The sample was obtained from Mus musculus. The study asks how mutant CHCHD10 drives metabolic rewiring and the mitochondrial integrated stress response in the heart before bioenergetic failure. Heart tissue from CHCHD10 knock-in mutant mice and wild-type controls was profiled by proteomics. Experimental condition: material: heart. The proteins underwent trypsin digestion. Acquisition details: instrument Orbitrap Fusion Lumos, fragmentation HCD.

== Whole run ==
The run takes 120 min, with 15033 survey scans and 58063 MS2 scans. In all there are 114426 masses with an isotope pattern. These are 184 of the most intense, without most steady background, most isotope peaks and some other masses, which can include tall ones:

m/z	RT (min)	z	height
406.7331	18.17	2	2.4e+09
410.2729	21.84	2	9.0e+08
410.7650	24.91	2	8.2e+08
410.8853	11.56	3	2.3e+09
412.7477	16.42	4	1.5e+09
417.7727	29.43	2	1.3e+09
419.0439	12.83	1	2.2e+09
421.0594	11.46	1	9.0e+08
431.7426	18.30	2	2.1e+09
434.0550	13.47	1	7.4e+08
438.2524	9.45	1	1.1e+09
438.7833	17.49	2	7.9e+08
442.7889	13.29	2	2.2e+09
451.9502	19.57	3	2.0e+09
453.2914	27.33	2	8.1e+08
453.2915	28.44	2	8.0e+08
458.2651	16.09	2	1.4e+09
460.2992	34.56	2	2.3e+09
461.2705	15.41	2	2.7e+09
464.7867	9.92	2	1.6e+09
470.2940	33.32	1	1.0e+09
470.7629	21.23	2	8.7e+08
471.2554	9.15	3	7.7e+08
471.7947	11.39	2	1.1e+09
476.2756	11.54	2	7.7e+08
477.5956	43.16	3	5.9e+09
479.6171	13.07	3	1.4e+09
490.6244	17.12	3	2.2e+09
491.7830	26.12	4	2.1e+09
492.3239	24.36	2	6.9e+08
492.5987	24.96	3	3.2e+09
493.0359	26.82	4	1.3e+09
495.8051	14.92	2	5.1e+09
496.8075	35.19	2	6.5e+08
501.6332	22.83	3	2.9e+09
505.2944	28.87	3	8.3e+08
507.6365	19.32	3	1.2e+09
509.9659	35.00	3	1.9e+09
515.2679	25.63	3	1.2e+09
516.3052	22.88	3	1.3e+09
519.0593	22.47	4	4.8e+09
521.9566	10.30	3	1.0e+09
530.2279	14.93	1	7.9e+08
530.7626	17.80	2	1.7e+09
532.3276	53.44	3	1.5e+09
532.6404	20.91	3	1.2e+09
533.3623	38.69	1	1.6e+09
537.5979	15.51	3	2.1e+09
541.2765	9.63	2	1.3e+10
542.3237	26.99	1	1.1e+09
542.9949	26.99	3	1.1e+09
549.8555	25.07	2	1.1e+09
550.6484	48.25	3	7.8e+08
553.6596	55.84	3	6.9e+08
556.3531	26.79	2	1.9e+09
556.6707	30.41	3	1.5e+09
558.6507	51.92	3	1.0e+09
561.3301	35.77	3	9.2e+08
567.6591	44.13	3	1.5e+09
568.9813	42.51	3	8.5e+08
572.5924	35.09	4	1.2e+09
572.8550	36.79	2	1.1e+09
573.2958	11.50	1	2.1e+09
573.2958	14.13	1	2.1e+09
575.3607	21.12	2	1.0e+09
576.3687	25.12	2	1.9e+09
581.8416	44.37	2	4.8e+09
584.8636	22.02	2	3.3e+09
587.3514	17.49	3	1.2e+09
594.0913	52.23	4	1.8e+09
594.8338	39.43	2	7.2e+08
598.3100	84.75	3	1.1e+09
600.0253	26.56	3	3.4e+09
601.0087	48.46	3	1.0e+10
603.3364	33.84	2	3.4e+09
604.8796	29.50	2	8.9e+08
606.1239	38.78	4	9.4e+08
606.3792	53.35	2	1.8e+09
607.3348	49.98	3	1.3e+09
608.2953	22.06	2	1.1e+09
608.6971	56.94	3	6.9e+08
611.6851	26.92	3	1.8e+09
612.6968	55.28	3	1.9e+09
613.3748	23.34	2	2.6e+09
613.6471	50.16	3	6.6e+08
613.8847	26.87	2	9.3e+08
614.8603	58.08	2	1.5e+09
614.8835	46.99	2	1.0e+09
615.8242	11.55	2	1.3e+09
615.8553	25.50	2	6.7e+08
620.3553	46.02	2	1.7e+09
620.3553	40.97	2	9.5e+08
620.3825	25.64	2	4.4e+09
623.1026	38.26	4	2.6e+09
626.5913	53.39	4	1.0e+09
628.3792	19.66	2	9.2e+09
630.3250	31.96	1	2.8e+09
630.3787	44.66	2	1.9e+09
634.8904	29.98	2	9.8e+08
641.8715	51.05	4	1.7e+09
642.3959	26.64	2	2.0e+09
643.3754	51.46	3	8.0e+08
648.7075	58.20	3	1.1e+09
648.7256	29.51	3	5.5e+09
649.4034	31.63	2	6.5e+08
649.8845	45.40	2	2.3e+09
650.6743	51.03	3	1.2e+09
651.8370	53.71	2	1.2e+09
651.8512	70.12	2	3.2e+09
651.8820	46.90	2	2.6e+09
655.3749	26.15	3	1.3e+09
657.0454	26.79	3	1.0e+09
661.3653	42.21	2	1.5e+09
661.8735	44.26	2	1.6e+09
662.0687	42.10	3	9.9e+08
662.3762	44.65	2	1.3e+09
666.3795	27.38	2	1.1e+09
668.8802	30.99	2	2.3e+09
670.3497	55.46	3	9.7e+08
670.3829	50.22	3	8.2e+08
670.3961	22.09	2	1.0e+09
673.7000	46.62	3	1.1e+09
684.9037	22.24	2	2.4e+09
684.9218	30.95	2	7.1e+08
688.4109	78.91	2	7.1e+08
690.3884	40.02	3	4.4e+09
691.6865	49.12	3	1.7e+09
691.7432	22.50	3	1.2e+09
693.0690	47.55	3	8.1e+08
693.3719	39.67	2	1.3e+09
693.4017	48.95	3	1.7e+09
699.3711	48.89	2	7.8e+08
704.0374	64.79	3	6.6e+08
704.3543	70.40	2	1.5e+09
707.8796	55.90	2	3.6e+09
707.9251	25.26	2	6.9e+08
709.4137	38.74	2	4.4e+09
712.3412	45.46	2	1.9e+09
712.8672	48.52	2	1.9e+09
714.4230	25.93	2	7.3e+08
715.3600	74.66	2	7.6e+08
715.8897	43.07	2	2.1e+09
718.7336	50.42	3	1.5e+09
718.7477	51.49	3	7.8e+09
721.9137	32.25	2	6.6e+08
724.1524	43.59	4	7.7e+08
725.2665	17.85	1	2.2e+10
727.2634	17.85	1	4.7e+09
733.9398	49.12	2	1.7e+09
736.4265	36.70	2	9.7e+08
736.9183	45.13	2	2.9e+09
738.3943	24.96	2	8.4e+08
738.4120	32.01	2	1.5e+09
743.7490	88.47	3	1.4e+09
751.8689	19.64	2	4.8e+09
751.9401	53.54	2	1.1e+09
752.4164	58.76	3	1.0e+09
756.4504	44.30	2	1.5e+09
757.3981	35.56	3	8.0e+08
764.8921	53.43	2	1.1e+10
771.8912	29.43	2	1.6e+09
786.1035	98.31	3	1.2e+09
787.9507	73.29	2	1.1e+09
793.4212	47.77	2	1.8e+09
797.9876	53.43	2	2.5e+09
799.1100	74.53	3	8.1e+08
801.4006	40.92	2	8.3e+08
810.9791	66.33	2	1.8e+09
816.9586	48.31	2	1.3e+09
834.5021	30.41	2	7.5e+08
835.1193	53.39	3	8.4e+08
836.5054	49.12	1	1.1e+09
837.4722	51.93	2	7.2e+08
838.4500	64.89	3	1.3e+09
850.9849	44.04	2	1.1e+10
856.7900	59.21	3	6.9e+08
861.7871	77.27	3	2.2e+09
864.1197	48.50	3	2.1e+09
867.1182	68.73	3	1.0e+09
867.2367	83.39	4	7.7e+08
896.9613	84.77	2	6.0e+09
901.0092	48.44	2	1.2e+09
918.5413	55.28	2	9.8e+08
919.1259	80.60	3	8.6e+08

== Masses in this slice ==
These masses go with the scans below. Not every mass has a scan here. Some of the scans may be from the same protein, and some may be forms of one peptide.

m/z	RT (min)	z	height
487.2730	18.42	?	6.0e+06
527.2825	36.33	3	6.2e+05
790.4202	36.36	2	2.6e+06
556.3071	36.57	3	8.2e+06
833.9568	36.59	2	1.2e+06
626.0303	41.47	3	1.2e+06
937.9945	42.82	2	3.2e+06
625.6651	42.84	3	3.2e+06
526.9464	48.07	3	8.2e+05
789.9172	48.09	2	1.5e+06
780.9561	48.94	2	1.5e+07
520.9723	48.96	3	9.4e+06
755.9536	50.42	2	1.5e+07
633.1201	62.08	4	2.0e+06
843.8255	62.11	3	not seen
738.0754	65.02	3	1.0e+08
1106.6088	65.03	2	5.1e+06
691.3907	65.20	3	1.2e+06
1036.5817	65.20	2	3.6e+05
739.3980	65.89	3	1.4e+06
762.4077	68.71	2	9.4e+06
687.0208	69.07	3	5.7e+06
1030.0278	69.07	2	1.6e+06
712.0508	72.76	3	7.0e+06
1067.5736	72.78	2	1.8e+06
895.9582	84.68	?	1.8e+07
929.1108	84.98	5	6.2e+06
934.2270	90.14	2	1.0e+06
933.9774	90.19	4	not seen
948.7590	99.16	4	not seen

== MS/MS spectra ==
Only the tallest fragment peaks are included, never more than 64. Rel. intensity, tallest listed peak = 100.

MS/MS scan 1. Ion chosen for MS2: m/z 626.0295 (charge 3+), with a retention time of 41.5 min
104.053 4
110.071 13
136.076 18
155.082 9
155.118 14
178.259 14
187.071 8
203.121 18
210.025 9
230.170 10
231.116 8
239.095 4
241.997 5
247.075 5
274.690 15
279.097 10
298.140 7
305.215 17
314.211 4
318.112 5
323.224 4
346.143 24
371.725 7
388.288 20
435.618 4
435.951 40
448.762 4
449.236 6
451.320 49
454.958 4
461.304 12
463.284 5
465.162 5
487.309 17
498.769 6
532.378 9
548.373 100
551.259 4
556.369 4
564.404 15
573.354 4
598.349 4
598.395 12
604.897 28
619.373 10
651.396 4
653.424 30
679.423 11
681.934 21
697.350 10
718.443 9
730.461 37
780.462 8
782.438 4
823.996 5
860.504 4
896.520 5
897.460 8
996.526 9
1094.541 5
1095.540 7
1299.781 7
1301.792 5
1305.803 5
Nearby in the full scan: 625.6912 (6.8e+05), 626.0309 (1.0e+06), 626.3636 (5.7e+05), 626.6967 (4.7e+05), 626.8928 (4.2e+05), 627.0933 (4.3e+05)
Peak labels: y1 +K(tmtpro) at 451.320, y2 +L at 564.404, y4(2+) +K(tmtpro)D at 556.369, y5(2+) +P at 604.897, y6(2+) +P at 653.424, y7(2+) +G at 681.934, y8(2+) +P at 730.461, b2 +VM at 231.116, b3 +D at 346.143, a2 at 203.121, int(MDA) at 318.112, int(PGPPK(tmtpro)D) at 896.520, immonium M at 104.053, cleaved tag at 305.215
Interpretation: VMDAPGPPK(tmtpro)DLK(tmtpro) (prob. 90%)

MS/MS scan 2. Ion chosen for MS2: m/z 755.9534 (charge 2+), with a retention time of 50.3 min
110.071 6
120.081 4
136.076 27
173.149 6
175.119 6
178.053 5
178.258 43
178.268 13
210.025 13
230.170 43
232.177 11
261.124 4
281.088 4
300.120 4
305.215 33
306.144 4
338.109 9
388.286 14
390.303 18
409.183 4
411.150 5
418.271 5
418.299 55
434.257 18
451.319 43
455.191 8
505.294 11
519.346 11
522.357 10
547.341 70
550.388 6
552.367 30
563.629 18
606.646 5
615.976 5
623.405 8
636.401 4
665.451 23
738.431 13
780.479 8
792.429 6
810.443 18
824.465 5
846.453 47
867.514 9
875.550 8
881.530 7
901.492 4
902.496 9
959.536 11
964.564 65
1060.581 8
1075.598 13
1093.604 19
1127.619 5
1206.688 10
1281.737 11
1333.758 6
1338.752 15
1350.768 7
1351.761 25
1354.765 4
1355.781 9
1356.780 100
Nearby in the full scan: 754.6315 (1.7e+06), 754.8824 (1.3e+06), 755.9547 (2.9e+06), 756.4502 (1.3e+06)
Peak labels: y1 +K(tmtpro) at 451.319, y2 +T at 552.367, y3 +I at 665.451, y4 +D at 780.479, y5 +S at 867.514, y5(2+) at 434.257, y6 +P at 964.564, y7 +E at 1093.604, b1 +(tmtpro)-L at 418.299, b2 +E at 547.341, b5 +PSD at 846.453, b6 +I at 959.536, b7 +T at 1060.581, y7-H2O at 1075.598, a1 at 390.303, a2 at 519.346, int(PSD) at 300.120, cleaved tag at 305.215
Interpretation: (tmtpro)-LEPSDITK(tmtpro) (prob. 99%)

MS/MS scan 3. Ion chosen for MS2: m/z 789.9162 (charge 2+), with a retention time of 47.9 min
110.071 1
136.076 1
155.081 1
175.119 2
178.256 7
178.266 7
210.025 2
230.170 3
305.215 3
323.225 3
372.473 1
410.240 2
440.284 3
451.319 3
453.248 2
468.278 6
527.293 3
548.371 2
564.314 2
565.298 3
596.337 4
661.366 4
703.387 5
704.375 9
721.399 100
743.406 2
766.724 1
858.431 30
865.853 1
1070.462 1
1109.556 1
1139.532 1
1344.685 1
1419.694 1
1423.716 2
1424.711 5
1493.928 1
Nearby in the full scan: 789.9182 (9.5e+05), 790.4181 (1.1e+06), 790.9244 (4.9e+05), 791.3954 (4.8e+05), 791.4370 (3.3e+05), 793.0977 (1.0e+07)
Peak labels: y1 +R at 175.119, y5 at 527.293, y7 +PP at 721.399, b1 +(tmtpro)-Y at 468.278, b2 +Q at 596.337, b3 +F at 743.406, b4 +D at 858.431, b7 +PPG at 1109.556, y4-NH3 at 453.248, y7-H2O at 703.387, y7-NH3 at 704.375, a1 at 440.284, int(PG) at 155.081, immonium Y at 136.076, cleaved tag at 305.215
Interpretation: (tmtpro)-YQFDPPGPPTR (prob. 99%)

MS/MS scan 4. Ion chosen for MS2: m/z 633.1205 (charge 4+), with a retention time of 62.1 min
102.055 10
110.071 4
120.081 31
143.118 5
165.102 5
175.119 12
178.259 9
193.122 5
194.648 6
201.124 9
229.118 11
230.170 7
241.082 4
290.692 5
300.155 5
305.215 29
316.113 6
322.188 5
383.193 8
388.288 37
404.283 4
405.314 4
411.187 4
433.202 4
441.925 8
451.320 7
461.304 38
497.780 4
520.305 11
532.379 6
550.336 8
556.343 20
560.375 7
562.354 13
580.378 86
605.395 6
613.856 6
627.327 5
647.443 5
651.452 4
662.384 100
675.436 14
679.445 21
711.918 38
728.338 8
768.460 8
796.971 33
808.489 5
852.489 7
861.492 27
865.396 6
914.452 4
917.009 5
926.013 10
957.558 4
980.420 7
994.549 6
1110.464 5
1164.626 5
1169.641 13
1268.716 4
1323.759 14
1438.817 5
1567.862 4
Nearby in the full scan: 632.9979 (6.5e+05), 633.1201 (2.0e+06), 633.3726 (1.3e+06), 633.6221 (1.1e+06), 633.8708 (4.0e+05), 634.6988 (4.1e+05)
Peak labels: y1 +R at 175.119, y4 +YVL at 550.336, y6(2+) +K(tmtpro)E at 556.343, y7(2+) +D at 613.856, y8 +P at 1323.759, y8(2+) at 662.384, y8(3+) at 441.925, y9(2+) +V at 711.918, y10(2+) +I at 768.460, y11(2+) +G at 796.971, y12(2+) +E at 861.492, y13(2+) +E at 926.013, b2 +FK(tmtpro) at 580.378, b2(2+) at 290.692, b3 +V at 679.445, b4 +E at 808.489, b6 +EG at 994.549, b6(2+) at 497.780, y12-H2O(2+) at 852.489, y13-H2O(2+) at 917.009, a3 at 651.452, int(VE-CO) at 201.124, int(VE) at 229.118, int(EGI) at 300.155, int(EEG) at 316.113, int(K(tmtpro)V) at 532.379, int(K(tmtpro)E) at 562.354, immonium E at 102.055, immonium F at 120.081, cleaved tag at 305.215
Interpretation: FK(tmtpro)VEEGIVPDK(tmtpro)EYVLR (prob. 99%)

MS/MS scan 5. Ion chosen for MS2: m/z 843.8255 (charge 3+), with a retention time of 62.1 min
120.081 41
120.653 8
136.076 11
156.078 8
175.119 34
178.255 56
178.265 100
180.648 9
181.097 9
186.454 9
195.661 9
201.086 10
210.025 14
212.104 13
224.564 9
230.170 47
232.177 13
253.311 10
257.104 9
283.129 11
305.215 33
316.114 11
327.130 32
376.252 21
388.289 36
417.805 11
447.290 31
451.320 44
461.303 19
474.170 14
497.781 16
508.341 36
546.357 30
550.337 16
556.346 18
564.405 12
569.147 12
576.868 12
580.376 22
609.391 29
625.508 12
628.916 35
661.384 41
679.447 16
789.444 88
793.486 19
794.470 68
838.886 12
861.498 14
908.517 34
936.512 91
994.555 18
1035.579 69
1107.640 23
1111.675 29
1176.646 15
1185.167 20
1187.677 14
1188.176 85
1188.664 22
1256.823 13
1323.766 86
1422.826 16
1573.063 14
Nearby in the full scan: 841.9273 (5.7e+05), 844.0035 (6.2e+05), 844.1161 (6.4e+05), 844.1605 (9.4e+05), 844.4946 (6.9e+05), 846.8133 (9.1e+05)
The same neutral mass as scan 4, at another charge and at about the same time. The peaks in common include that scan's b3, b6, b6(2+), y1, y4, y6(2+), y8 and y12(2+).
Peak labels: y1 +R at 175.119, y4 +YVL at 550.337, y6 +K(tmtpro)E at 1111.675, y6(2+) at 556.346, y8 +PD at 1323.766, y9 +V at 1422.826, y12(2+) +EGI at 861.498, b2 +FK(tmtpro) at 580.376, b3 +V at 679.447, b6 +EEG at 994.555, b6(2+) at 497.781, b7 +I at 1107.640, int(EEG) at 316.114, immonium F at 120.081, immonium Y at 136.076, cleaved tag at 305.215
Interpretation: FK(tmtpro)VEEGIVPDK(tmtpro)EYVLR (prob. 99%)

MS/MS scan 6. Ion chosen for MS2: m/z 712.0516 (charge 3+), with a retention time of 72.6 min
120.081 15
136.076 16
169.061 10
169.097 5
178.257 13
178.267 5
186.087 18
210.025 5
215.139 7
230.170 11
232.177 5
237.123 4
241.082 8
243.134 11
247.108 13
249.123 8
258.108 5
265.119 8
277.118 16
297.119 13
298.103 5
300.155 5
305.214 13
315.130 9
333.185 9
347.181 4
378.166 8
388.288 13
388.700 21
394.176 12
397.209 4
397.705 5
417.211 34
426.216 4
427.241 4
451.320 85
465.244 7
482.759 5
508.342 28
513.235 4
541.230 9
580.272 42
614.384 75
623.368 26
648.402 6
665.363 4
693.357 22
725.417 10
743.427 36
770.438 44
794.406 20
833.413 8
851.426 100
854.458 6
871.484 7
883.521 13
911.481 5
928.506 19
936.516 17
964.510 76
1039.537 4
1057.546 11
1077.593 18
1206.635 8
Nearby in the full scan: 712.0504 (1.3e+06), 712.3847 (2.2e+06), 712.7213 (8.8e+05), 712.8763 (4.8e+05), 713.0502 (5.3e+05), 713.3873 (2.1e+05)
Peak labels: y1 +K(tmtpro) at 451.320, y2 +Y at 614.384, y3 +E at 743.427, y4 +Q at 871.484, y5 +G at 928.506, y6 +E at 1057.546, b1 +(tmtpro)-C(cam) at 465.244, b2 +D at 580.272, b3 +I at 693.357, b4 +T at 794.406, b5 +G at 851.426, b6 +L at 964.510, b7 +I at 1077.593, b8 +E at 1206.635, y3-H2O at 725.417, y4-NH3 at 854.458, y4-H2O(2+) at 427.241, y5-NH3 at 911.481, y6-H2O at 1039.537, b5-H2O at 833.413, a3 at 665.363, a6 at 936.516, int(GQ) at 186.087, int(IT) at 215.139, int(IE) at 243.134, int(QE) at 258.108, int(EGQ-H2O) at 297.119, int(IEG) at 300.155, int(EGQ) at 315.130, immonium Y at 136.076, cleaved tag at 305.214
Interpretation: (tmtpro)-C(cam)DITGLIEGQEYK(tmtpro) (prob. 99%)

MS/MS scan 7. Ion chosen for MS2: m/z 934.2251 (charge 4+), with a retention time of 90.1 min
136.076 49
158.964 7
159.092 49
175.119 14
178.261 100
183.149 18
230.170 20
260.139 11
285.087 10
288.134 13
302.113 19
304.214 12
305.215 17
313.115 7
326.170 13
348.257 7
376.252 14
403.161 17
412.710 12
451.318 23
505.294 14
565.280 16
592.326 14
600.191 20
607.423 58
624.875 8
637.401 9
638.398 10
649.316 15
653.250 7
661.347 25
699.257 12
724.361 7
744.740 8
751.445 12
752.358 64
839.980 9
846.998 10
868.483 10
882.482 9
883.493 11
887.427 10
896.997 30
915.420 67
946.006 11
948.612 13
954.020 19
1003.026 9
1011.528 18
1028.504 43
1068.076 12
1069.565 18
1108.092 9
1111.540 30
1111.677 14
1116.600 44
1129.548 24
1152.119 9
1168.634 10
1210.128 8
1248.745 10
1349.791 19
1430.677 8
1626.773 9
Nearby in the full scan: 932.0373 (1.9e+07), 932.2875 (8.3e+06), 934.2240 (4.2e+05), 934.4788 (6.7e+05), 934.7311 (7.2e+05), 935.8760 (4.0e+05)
Peak labels: y1 +R at 175.119, y2 +K(tmtpro) at 607.423, y2(2+) at 304.214, y5 +IID at 948.612, y6 +Y at 1111.677, y7 +H at 1248.745, y7(2+) at 624.875, y8 +T at 1349.791, y11(2+) +SEI at 839.980, y12(2+) +G at 868.483, y13(2+) +G at 896.997, y14(2+) +N at 954.020, y15(2+) +D at 1011.528, y16(2+) +L at 1068.076, y17(2+) +P at 1116.600, y17(3+) at 744.740, y18(2+) +A at 1152.119, b1 +(tmtpro)-A at 376.252, b2 +E at 505.294, b3 +S at 592.326, b4 +C(cam) at 752.358, b5 +Y at 915.420, b6 +L at 1028.504, b7 +T at 1129.548, y15-NH3(2+) at 1003.026, y17-NH3(2+) at 1108.092, b7-H2O at 1111.540, a1 at 348.257, a4 at 724.361, a5 at 887.427, int(TW-CO) at 260.139, int(TW) at 288.134, int(WD) at 302.113, int(PLD) at 326.170, int(TWD) at 403.161, immonium Y at 136.076, immonium W at 159.092, cleaved tag at 305.215
Interpretation: (tmtpro)-AESC(cam)YLTWDAPLDNGGSEITHYIIDK(tmtpro)R as its M+1 isotope (prob. 99%)

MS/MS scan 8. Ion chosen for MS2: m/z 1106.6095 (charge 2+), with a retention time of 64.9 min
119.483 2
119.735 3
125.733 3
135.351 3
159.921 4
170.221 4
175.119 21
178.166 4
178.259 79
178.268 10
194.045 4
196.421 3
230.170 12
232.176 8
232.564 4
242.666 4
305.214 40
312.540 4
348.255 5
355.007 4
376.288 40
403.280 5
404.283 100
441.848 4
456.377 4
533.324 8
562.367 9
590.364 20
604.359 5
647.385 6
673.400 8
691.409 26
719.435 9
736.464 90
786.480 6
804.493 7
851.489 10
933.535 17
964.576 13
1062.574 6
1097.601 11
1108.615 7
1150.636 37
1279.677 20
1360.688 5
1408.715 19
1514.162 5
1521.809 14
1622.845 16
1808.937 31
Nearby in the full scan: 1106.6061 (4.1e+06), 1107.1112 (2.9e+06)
Peak labels: y1 +R at 175.119, y3 +K(tmtpro)E at 736.464, y4 +D at 851.489, y5 +L at 964.576, y7 +GE at 1150.636, y8 +E at 1279.677, y9 +E at 1408.715, y10 +I at 1521.809, y11 +T at 1622.845, y12 +W at 1808.937, b1 +(tmtpro)-V at 404.283, b2 +W at 590.364, b3 +T at 691.409, b4 +I at 804.493, b5 +E at 933.535, b6 +E at 1062.574, y3-NH3 at 719.435, b3-H2O at 673.400, b4-H2O at 786.480, a1 at 376.288, a2 at 562.367, p-H2O(2+) at 1097.601, cleaved tag at 305.214
Interpretation: (tmtpro)-VWTIEEGELDK(tmtpro)ER (prob. 99%)

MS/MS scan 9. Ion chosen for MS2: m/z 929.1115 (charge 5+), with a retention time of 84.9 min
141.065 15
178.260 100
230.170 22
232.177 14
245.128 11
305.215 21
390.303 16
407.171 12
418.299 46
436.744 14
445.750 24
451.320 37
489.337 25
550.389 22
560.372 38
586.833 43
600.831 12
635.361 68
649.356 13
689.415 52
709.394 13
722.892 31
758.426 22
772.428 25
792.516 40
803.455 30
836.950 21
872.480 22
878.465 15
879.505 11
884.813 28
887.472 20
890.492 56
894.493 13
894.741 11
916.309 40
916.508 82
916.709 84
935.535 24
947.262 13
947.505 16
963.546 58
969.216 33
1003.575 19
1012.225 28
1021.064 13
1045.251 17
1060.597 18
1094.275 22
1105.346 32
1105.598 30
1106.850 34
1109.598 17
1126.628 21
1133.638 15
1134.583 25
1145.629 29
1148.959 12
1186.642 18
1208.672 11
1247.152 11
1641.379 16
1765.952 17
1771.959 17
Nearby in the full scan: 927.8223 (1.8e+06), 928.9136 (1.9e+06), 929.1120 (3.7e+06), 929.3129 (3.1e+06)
Peak labels: y1 +K(tmtpro) at 451.320, y2 +V at 550.389, y4 +LE at 792.516, y7 +PED at 1133.638, y10(2+) +PER at 758.426, y14(2+) at 963.546, y15(2+) +D at 1021.064, y22(3+) at 935.535, y23(3+) +T at 969.216, y24(3+) +E at 1012.225, y25(3+) +V at 1045.251, y26(3+) +F at 1094.275, y27(3+) +P at 1126.628, y28(3+) +G at 1145.629, b1 +(tmtpro)-I at 418.299, b2 +A at 489.337, b3 +A at 560.372, b4 +E at 689.415, b5 +N at 803.455, b6 +S at 890.492, b7 +I at 1003.575, b8 +G at 1060.597, b6-H2O at 872.480, a1 at 390.303, p-CH4SO(5+) at 916.309, int(PF) at 245.128, cleaved tag at 305.215, p-CH4SO(5+) M+1 at 916.508, p-CH4SO(5+) M+2 at 916.709
Interpretation: (tmtpro)-IAAENSIGM(ox)GPFVETPNALVIRDPITVPERPEDLEVK(tmtpro) (prob. 99%)

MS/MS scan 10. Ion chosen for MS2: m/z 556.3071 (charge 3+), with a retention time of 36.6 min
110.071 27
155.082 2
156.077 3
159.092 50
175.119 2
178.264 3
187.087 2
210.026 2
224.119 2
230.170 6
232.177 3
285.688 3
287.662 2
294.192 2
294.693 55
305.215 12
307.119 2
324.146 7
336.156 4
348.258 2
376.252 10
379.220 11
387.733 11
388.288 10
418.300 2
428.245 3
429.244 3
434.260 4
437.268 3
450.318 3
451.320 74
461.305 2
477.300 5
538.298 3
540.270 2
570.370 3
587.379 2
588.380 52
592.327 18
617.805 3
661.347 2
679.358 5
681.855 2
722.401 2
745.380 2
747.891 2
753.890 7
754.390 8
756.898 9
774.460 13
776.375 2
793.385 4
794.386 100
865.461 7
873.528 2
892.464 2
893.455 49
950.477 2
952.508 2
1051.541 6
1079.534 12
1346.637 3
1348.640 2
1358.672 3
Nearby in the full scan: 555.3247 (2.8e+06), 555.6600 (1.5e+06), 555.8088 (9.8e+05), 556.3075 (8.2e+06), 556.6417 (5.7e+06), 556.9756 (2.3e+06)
Peak labels: y1 +K(tmtpro) at 451.320, y2 +H at 588.380, y2(2+) at 294.693, y3 +W at 774.460, y3(2+) at 387.733, y4 +V at 873.528, y4(2+) at 437.268, y6(2+) +SD at 538.298, b1 +(tmtpro)-A at 376.252, b2 +T at 477.300, b3 +D at 592.327, b4 +S at 679.358, b5 +D at 794.386, b6 +V at 893.455, b7 +W at 1079.534, y2-H2O at 570.370, y3-NH3(2+) at 379.220, b4-H2O at 661.347, b5-H2O at 776.375, a1 at 348.258, a6 at 865.461, a7 at 1051.541, int(WH) at 324.146, immonium H at 110.071, immonium W at 159.092, cleaved tag at 305.215
Interpretation: (tmtpro)-ATDSDVWHK(tmtpro) (prob. 99%)

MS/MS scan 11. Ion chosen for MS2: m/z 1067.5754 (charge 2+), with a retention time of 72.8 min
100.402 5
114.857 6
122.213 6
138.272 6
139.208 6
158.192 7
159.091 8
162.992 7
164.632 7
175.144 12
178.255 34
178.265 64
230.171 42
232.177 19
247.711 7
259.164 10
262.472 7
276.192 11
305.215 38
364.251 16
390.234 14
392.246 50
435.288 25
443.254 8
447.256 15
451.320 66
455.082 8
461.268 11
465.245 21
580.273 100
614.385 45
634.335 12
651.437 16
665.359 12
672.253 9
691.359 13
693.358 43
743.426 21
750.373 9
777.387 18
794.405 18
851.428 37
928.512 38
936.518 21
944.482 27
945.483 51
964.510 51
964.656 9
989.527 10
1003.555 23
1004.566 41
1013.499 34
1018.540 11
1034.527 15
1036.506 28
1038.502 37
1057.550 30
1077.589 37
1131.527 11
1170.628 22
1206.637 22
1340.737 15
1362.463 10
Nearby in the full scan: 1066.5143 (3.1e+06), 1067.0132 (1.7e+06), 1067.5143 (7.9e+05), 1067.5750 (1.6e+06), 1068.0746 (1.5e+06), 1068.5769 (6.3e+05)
Same neutral mass as scan 6, in a different charge state and at about the same time. The peaks in common include scan 6's b6, b7, b8, y1, y2, y3, y5 and y6.
Peak labels: y1 +K(tmtpro) at 451.320, y2 +Y at 614.385, y3 +E at 743.426, y5 +GQ at 928.512, y6 +E at 1057.550, y7 +I at 1170.628, y9 +GL at 1340.737, b1 +(tmtpro)-C(cam) at 465.245, b2 +D at 580.273, b3 +I at 693.358, b4 +T at 794.405, b5 +G at 851.428, b6 +L at 964.510, b7 +I at 1077.589, b8 +E at 1206.637, a3 at 665.359, a6 at 936.518, cleaved tag at 305.215
Interpretation: (tmtpro)-C(cam)DITGLIEGQEYK(tmtpro) (prob. 99%)

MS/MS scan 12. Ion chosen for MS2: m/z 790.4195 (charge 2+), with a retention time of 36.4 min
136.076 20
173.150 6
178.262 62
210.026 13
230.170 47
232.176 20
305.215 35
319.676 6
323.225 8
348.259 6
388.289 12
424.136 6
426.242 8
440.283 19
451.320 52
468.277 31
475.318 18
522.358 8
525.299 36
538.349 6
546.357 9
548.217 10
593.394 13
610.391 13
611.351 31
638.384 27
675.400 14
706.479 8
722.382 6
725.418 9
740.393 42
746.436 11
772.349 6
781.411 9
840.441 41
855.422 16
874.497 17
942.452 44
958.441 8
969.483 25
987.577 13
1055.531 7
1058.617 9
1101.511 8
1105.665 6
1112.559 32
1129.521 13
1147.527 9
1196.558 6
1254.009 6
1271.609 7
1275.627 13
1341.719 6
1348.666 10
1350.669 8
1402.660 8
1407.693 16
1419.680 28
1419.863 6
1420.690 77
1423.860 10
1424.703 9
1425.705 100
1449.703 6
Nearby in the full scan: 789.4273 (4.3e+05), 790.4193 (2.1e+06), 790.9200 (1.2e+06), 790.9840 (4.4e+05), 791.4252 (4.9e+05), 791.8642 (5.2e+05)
Peak labels: y1 +K(tmtpro) at 451.320, y2 +C(cam) at 611.351, y3 +E at 740.393, y4 +D at 855.422, y5 +S at 942.452, y6 +I at 1055.531, y7 +G at 1112.559, b1 +(tmtpro)-Y at 468.277, b2 +G at 525.299, b3 +I at 638.384, b4 +S at 725.418, b5 +D at 840.441, b6 +E at 969.483, b7 +C(cam) at 1129.521, y3-H2O at 722.382, a1 at 440.283, a3 at 610.391, p-H2O(2+) at 781.411, immonium Y at 136.076, cleaved tag at 305.215
Interpretation: (tmtpro)-YGISDEC(cam)K(tmtpro) (prob. 99%)

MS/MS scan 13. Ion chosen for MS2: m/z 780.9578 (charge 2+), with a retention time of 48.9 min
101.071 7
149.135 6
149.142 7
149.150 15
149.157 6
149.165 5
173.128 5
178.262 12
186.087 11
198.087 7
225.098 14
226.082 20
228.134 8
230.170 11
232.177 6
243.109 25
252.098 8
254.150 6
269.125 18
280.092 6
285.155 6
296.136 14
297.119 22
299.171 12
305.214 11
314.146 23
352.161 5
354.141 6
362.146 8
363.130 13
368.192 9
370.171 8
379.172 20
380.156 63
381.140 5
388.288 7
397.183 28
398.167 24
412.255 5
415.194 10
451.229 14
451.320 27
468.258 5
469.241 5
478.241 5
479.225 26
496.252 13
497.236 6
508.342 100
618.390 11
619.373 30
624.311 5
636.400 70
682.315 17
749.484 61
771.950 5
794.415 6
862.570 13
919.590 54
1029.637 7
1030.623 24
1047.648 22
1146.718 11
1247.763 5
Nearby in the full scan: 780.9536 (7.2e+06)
Peak labels: y1 +K(tmtpro) at 451.320, y2 +G at 508.342, y3 +Q at 636.400, y4 +I at 749.484, y5 +L at 862.570, y6 +G at 919.590, y7 +Q at 1047.648, y8 +V at 1146.718, y9 +T at 1247.763, b2 +QN at 243.109, b3 +A at 314.146, b4 +T at 415.194, y3-H2O at 618.390, y3-NH3 at 619.373, y7-NH3 at 1030.623, b2-H2O at 225.098, b2-NH3 at 226.082, b3-H2O at 296.136, b3-NH3 at 297.119, b4-H2O at 397.183, b4-NH3 at 398.167, b5-H2O at 496.252, b5-NH3 at 497.236, b6-H2O at 624.311, b7-NH3 at 682.315, b8-H2O at 794.415, a1 at 101.071, p-H2O(2+) at 771.950, int(NA) at 186.087, int(VQ) at 228.134, int(VQG) at 285.155, int(QGL) at 299.171, int(QGLI) at 412.255, cleaved tag at 305.214
Interpretation: QNATVQGLIQGK(tmtpro) (prob. 99%)

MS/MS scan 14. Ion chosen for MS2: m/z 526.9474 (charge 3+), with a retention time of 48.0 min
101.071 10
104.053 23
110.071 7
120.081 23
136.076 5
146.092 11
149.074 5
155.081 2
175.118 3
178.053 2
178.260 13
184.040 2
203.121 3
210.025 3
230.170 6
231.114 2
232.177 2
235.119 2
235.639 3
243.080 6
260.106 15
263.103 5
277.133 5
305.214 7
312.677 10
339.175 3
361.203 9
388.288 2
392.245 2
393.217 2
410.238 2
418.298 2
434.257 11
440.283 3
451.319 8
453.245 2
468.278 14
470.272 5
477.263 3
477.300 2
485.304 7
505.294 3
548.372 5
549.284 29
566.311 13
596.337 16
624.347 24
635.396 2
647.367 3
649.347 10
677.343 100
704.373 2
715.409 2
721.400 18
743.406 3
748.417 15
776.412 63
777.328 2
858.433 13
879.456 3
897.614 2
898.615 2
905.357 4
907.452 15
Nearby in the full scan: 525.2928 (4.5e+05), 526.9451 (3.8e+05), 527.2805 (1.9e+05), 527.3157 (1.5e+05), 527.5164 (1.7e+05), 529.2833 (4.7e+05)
The same neutral mass as scan 3, at another charge and at about the same time. Recurring here: scan 3's b1, b2, b3, b4, y1 and y7.
Peak labels: y1 +R at 175.118, y4 +PPT at 470.272, y4(2+) at 235.639, y6 +PG at 624.347, y6(2+) at 312.677, y7 +P at 721.400, y7(2+) at 361.203, b1 +(tmtpro)-Y at 468.278, b2 +Q at 596.337, b3 +F at 743.406, b4 +D at 858.433, y4-NH3 at 453.245, y7-NH3 at 704.373, a1 at 440.283, a3 at 715.409, immonium Q at 101.071, immonium F at 120.081, immonium Y at 136.076, cleaved tag at 305.214
Interpretation: (tmtpro)-YQFDPPGPPTR (prob. 99%)

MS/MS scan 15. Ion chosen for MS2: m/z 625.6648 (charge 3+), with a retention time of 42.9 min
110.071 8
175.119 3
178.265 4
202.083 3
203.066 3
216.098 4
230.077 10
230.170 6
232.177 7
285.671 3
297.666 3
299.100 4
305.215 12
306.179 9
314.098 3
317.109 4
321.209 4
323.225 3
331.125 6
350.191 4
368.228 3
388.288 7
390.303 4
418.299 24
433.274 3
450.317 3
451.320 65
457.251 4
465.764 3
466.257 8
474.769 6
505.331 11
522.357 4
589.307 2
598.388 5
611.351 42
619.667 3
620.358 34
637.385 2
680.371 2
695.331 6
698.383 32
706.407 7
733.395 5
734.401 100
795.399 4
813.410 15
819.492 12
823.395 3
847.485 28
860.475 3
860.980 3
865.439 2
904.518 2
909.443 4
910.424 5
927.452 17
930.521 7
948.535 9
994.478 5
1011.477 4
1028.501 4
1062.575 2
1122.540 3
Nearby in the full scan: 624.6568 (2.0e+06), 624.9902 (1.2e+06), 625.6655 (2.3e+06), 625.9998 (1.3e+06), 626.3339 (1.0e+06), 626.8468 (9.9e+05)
Peak labels: y1 +K(tmtpro) at 451.320, y2 +C(cam) at 611.351, y2(2+) at 306.179, y3 +S at 698.383, y4 +D at 813.410, y5 +N at 927.452, y6 +T at 1028.501, b1 +(tmtpro)-L at 418.299, b2 +S at 505.331, b3 +D at 620.358, b4 +N at 734.401, b5 +L at 847.485, b6 +T at 948.535, b7 +N at 1062.575, y2-NH3(2+) at 297.666, y3-H2O at 680.371, y4-H2O at 795.399, y5-H2O at 909.443, y5-NH3 at 910.424, y6-NH3 at 1011.477, b6-H2O at 930.521, a1 at 390.303, a4 at 706.407, a5 at 819.492, p-H2O(3+) at 619.667, int(DN-CO) at 202.083, int(SD) at 203.066, int(TN) at 216.098, int(DN) at 230.077, int(SDN-H2O) at 299.100, int(SDN) at 317.109, int(TND) at 331.125, cleaved tag at 305.215
Interpretation: (tmtpro)-LSDNLTNDSC(cam)K(tmtpro) (prob. 99%)

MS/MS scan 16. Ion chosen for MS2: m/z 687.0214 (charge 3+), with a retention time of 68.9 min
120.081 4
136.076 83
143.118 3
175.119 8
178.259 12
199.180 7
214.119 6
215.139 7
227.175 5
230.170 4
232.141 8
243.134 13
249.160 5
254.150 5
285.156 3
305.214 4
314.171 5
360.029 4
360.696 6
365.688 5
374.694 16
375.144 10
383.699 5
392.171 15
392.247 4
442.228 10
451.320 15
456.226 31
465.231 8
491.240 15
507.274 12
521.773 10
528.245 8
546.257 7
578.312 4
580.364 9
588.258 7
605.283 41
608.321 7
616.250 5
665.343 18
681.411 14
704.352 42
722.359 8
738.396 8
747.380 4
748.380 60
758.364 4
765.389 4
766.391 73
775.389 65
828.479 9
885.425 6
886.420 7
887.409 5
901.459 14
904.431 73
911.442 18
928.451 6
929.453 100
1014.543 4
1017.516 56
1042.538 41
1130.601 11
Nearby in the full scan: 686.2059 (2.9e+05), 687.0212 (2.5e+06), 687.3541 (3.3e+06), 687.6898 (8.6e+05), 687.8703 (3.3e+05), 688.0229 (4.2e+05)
Peak labels: y1 +R at 175.119, y2 +G at 232.141, y3 +C(cam) at 392.171, y4 +V at 491.240, y5 +N at 605.283, y6 +V at 704.352, y7 +A at 775.389, y8 +E at 904.431, y9 +I at 1017.516, y10 +I at 1130.601, b1 +(tmtpro)-S at 392.247, b2 +D at 507.274, b3 +T at 608.321, b4 +G at 665.343, b5 +T at 766.391, b6 +Y at 929.453, b7 +I at 1042.538, y3-NH3 at 375.144, y5-NH3 at 588.258, y7-NH3 at 758.364, y8-H2O at 886.420, y8-NH3 at 887.409, b5-H2O at 748.380, b6-H2O at 911.442, a5 at 738.396, a6 at 901.459, a7 at 1014.543, int(II-CO) at 199.180, int(VN) at 214.119, int(IE-CO) at 215.139, int(II) at 227.175, int(IE) at 243.134, int(AVN) at 285.156, int(IEA) at 314.171, immonium Y at 136.076, cleaved tag at 305.214
Interpretation: (tmtpro)-SDTGTYIIEAVNVC(cam)GR (prob. 99%)

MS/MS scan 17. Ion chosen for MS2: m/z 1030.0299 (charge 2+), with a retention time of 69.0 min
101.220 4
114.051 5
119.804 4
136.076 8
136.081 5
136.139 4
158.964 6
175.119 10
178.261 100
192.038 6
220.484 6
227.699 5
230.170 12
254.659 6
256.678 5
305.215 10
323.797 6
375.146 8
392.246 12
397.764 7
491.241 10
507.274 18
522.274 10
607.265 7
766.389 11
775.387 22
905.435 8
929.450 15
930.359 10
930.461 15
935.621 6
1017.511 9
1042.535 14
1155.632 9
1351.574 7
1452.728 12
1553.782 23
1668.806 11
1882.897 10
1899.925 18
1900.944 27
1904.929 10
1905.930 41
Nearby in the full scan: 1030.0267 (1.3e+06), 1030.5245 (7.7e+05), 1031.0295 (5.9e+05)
Same neutral mass as scan 16, in a different charge state and at about the same time. Shared peaks include scan 16's b2, b5, b6, b7, y1, y4, y7 and y9.
Peak labels: y1 +R at 175.119, y4 +VC(cam)G at 491.241, y7 +AVN at 775.387, y9 +IE at 1017.511, b1 +(tmtpro)-S at 392.246, b2 +D at 507.274, b5 +TGT at 766.389, b6 +Y at 929.450, b7 +I at 1042.535, b8 +I at 1155.632, y3-NH3 at 375.146, immonium Y at 136.076, cleaved tag at 305.215, b6 M+1 at 930.461
Interpretation: (tmtpro)-SDTGTYIIEAVNVC(cam)GR (prob. 99%)

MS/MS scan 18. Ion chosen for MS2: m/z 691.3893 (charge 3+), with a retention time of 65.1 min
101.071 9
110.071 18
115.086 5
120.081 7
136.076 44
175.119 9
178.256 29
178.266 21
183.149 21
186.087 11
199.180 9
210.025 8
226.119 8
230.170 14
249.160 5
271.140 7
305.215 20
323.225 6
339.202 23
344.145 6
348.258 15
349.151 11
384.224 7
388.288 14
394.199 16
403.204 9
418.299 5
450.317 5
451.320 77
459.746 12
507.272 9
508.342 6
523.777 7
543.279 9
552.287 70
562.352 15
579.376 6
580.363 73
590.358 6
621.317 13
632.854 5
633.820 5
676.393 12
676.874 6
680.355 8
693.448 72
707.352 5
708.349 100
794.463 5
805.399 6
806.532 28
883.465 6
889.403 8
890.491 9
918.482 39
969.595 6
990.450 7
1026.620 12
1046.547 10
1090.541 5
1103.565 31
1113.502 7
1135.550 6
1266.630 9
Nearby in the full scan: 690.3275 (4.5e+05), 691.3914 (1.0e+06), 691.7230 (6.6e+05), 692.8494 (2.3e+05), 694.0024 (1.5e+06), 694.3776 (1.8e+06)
Peak labels: y1 +K(tmtpro) at 451.320, y2 +E at 580.363, y3 +I at 693.448, y4 +I at 806.532, y5 +Y at 969.595, y6 +G at 1026.620, b2 +(tmtpro)-SD at 507.272, b4 +GG at 621.317, b5 +S at 708.349, b6 +P at 805.399, b7 +I at 918.482, b8 +Q at 1046.547, b9 +G at 1103.565, b10 +Y at 1266.630, y2-H2O at 562.352, a5 at 680.355, a7 at 890.491, int(QG) at 186.087, int(PIQ) at 339.202, int(QGY) at 349.151, immonium Q at 101.071, immonium Y at 136.076, cleaved tag at 305.215
Interpretation: (tmtpro)-SDGGSPIQGYIIEK(tmtpro) (prob. 99%)

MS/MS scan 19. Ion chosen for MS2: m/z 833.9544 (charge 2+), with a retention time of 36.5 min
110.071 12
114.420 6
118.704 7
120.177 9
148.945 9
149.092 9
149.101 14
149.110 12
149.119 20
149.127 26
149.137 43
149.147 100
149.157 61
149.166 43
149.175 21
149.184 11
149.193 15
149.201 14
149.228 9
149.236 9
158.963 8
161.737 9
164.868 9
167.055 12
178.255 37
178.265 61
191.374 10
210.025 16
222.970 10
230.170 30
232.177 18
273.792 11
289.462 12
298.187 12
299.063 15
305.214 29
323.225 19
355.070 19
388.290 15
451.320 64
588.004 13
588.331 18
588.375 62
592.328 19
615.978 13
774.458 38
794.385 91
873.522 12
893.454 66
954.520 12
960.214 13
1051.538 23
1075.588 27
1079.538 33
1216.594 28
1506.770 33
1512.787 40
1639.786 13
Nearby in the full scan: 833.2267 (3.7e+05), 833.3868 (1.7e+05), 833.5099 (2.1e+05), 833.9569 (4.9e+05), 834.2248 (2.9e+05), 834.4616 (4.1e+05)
The same neutral mass as scan 10, at another charge and at about the same time. The peaks in common include scan 10's b3, b5, b6, b7, y1, y2, y3 and y4.
Peak labels: y1 +K(tmtpro) at 451.320, y2 +H at 588.375, y3 +W at 774.458, y4 +V at 873.522, y6 +SD at 1075.588, b3 +(tmtpro)-ATD at 592.328, b5 +SD at 794.385, b6 +V at 893.454, b7 +W at 1079.538, b8 +H at 1216.594, a7 at 1051.538, immonium H at 110.071, cleaved tag at 305.214
Interpretation: (tmtpro)-ATDSDVWHK(tmtpro) (prob. 99%)

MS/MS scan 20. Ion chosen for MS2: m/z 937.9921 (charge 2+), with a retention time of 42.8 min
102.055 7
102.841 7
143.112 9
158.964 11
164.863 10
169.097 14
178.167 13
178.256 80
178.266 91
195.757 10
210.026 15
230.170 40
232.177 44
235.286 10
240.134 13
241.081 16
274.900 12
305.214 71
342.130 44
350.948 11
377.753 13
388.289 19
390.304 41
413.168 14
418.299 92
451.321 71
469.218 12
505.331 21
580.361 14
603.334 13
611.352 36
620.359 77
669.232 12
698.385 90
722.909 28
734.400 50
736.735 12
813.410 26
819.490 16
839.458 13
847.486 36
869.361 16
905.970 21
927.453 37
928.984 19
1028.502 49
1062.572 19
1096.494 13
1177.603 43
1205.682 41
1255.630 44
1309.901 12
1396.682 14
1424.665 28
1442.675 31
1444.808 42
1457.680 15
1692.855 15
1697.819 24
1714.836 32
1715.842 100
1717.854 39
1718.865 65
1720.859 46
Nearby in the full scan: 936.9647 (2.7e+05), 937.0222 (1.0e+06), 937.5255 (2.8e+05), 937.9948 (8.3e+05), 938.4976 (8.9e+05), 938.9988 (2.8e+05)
Same neutral mass as scan 15, in a different charge state and at about the same time. Shared peaks include that scan's b5, b7, y1, y2, y3, y4, y5 and y6.
Peak labels: y1 +K(tmtpro) at 451.321, y2 +C(cam) at 611.352, y3 +S at 698.385, y4 +D at 813.410, y5 +N at 927.453, y6 +T at 1028.502, y8 +NL at 1255.630, y10 +SD at 1457.680, b1 +(tmtpro)-L at 418.299, b2 +S at 505.331, b3 +D at 620.359, b4 +N at 734.400, b5 +L at 847.486, b7 +TN at 1062.572, b8 +D at 1177.603, b10 +SC(cam) at 1424.665, a1 at 390.304, a5 at 819.490, p-H2O(2+) at 928.984, cleaved tag at 305.214
Interpretation: (tmtpro)-LSDNLTNDSC(cam)K(tmtpro) (prob. 99%)

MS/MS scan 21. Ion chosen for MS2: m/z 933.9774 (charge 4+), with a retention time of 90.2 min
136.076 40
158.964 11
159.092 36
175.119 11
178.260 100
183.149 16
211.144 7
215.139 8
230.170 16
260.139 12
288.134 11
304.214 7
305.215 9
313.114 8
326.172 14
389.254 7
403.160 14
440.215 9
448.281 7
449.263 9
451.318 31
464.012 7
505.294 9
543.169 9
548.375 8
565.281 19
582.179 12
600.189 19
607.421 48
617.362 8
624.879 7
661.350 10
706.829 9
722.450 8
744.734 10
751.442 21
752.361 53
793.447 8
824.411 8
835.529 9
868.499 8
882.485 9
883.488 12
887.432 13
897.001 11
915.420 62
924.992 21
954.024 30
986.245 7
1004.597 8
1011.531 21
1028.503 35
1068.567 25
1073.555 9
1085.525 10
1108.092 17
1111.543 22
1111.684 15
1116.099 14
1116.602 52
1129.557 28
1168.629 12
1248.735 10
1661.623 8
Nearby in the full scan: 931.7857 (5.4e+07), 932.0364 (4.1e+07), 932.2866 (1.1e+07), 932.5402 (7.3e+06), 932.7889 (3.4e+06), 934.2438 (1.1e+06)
Peak labels: y1 +R at 175.119, y2 +K(tmtpro) at 607.421, y2(2+) at 304.214, y3 +D at 722.450, y4 +I at 835.529, y6 +YI at 1111.684, y7 +H at 1248.735, y7(2+) at 624.879, y12(2+) at 868.499, y13(2+) +G at 897.001, y14(2+) +N at 954.024, y15(2+) +D at 1011.531, y17(2+) +PL at 1116.602, y17(3+) at 744.734, b2 +(tmtpro)-AE at 505.294, b4 +SC(cam) at 752.361, b5 +Y at 915.420, b6 +L at 1028.503, b7 +T at 1129.557, y17-NH3(2+) at 1108.092, b7-H2O at 1111.543, a5 at 887.432, int(PL-CO) at 183.149, int(PL) at 211.144, int(LT) at 215.139, int(TW-CO) at 260.139, int(TW) at 288.134, int(PLD) at 326.172, int(TWD) at 403.160, int(PLDN) at 440.215, immonium Y at 136.076, immonium W at 159.092, cleaved tag at 305.215
Interpretation: (tmtpro)-AESC(cam)YLTWDAPLDNGGSEITHYIIDK(tmtpro)R (prob. 99%)

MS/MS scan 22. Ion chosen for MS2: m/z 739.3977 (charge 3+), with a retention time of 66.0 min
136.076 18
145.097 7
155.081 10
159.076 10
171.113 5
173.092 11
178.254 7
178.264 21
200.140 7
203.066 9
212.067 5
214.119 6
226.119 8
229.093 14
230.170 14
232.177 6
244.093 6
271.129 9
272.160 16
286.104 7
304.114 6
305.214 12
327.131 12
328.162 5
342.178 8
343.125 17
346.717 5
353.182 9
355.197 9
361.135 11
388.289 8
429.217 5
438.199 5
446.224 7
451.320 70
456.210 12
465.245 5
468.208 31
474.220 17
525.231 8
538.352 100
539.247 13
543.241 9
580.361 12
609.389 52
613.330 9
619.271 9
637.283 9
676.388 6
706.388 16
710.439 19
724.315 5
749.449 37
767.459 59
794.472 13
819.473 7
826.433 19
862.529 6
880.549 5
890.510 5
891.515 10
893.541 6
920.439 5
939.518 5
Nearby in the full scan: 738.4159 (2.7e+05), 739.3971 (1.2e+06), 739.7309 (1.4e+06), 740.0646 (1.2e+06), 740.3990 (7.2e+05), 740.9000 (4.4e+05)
Peak labels: y1 +K(tmtpro) at 451.320, y2 +S at 538.352, y3 +A at 609.389, y4 +T at 710.439, y5 +G at 767.459, y6 +L at 880.549, b2 +SD at 203.066, b3 +T at 304.114, b4 +G at 361.135, b5 +L at 474.220, b6 +Y at 637.283, b7 +S at 724.315, y4-H2O(2+) at 346.717, y5-H2O at 749.449, y6-H2O at 862.529, b3-H2O at 286.104, b4-H2O at 343.125, b5-H2O at 456.210, b6-H2O at 619.271, b9-H2O at 920.439, a5 at 446.224, int(TA-CO) at 145.097, int(TA-H2O) at 155.081, int(TG) at 159.076, int(GL) at 171.113, int(TA) at 173.092, int(VN) at 214.119, int(NN) at 229.093, int(TGL) at 272.160, int(VNN) at 328.162, int(NNL) at 342.178, immonium Y at 136.076, cleaved tag at 305.214
Interpretation: SDTGLYSITAVNNLGTASK(tmtpro) (prob. 99%)

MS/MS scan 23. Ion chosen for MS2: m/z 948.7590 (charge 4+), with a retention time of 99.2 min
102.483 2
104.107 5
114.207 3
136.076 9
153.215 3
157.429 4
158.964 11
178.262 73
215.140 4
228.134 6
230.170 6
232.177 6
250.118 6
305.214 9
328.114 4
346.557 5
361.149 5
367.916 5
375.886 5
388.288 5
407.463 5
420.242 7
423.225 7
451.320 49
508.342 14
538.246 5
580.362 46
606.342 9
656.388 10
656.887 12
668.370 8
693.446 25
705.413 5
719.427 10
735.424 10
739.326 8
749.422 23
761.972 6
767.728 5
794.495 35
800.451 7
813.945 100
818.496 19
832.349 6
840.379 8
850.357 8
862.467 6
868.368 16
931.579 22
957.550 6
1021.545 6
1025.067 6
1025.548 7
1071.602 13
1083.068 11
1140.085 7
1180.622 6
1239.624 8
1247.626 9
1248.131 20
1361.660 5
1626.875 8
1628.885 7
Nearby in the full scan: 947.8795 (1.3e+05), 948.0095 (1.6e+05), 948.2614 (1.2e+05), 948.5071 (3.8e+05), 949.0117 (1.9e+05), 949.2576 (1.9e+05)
Peak labels: y1 +K(tmtpro) at 451.320, y2 +E at 580.362, y3 +L at 693.446, y4 +T at 794.495, y5 +Y at 957.550, y6 +N at 1071.602, y17(2+) at 1083.068, b1 +(tmtpro)-D at 420.242, b3 +SV at 606.342, b4 +L at 719.427, b6(2+) +C(cam)K(tmtpro) at 656.388, b7(2+) +W at 749.422, b8 +E at 1626.875, b8(2+) at 813.945, b9(2+) +P at 862.467, b17(2+) at 1247.626, int(TL) at 215.140, int(IN) at 228.134, int(PPLD) at 423.225, immonium Y at 136.076, cleaved tag at 305.214, b6(2+) M+1 at 656.887, b17(2+) M+1 at 1248.131
Interpretation: (tmtpro)-DSVLC(cam)K(tmtpro)WEPPLDDGGSEIINYTLEK(tmtpro) as its M+1 isotope (prob. 99%)

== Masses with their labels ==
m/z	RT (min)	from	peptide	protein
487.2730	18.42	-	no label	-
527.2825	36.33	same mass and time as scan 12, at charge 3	(tmtpro)-YGISDEC(cam)K(tmtpro)	Ttn
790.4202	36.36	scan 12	(tmtpro)-YGISDEC(cam)K(tmtpro)	Ttn
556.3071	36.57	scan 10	(tmtpro)-ATDSDVWHK(tmtpro)	Ttn
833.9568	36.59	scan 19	(tmtpro)-ATDSDVWHK(tmtpro)	Ttn
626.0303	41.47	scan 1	VMDAPGPPK(tmtpro)DLK(tmtpro)	Ttn
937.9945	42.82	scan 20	(tmtpro)-LSDNLTNDSC(cam)K(tmtpro)	Ttn
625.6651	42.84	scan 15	(tmtpro)-LSDNLTNDSC(cam)K(tmtpro)	Ttn
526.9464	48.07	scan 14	(tmtpro)-YQFDPPGPPTR	Ttn
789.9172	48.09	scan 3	(tmtpro)-YQFDPPGPPTR	Ttn
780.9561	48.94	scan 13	QNATVQGLIQGK(tmtpro)	Ttn
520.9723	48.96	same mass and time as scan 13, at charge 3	QNATVQGLIQGK(tmtpro)	Ttn
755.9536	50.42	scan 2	(tmtpro)-LEPSDITK(tmtpro)	Ttn
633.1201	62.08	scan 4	FK(tmtpro)VEEGIVPDK(tmtpro)EYVLR	Ttn
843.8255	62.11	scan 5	FK(tmtpro)VEEGIVPDK(tmtpro)EYVLR	Ttn
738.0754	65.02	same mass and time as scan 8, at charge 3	(tmtpro)-VWTIEEGELDK(tmtpro)ER	Ttn
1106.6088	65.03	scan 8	(tmtpro)-VWTIEEGELDK(tmtpro)ER	Ttn
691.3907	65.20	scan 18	(tmtpro)-SDGGSPIQGYIIEK(tmtpro)	Ttn
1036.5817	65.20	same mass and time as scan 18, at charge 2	(tmtpro)-SDGGSPIQGYIIEK(tmtpro)	Ttn
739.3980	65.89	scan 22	SDTGLYSITAVNNLGTASK(tmtpro)	Ttn
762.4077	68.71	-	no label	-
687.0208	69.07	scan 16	(tmtpro)-SDTGTYIIEAVNVC(cam)GR	Ttn
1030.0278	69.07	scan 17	(tmtpro)-SDTGTYIIEAVNVC(cam)GR	Ttn
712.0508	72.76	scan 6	(tmtpro)-C(cam)DITGLIEGQEYK(tmtpro)	Ttn
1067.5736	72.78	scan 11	(tmtpro)-C(cam)DITGLIEGQEYK(tmtpro)	Ttn
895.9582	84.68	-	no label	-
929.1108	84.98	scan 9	(tmtpro)-IAAENSIGM(ox)GPFVETPNALVIRDPITVPERPEDLEVK(tmtpro)	Ttn
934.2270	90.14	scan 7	(tmtpro)-AESC(cam)YLTWDAPLDNGGSEITHYIIDK(tmtpro)R as its M+1 isotope	Ttn
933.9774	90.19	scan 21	(tmtpro)-AESC(cam)YLTWDAPLDNGGSEITHYIIDK(tmtpro)R	Ttn
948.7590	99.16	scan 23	(tmtpro)-DSVLC(cam)K(tmtpro)WEPPLDDGGSEIINYTLEK(tmtpro) as its M+1 isotope	Ttn

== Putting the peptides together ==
- Scans 1, 2, 3, 4, 5, 6, 7, 8, 9, 10, 11, 12, 13, 14, 15, 16, 17, 18, 19, 20, 21, 22 and 23: 16 peptides of Titin (Ttn, A2ASS6). These scans cover residues 15545-15560, 15613-15621, 15667-15685, 16133-16148, 16605-16629, 16926-16938, 17043-17055, 17109-17122, 17300-17326, 17368-17375, 17697-17708, 17978-17996, 18413-18423, 18462-18473 and 18479-18515 of its 35213 residues.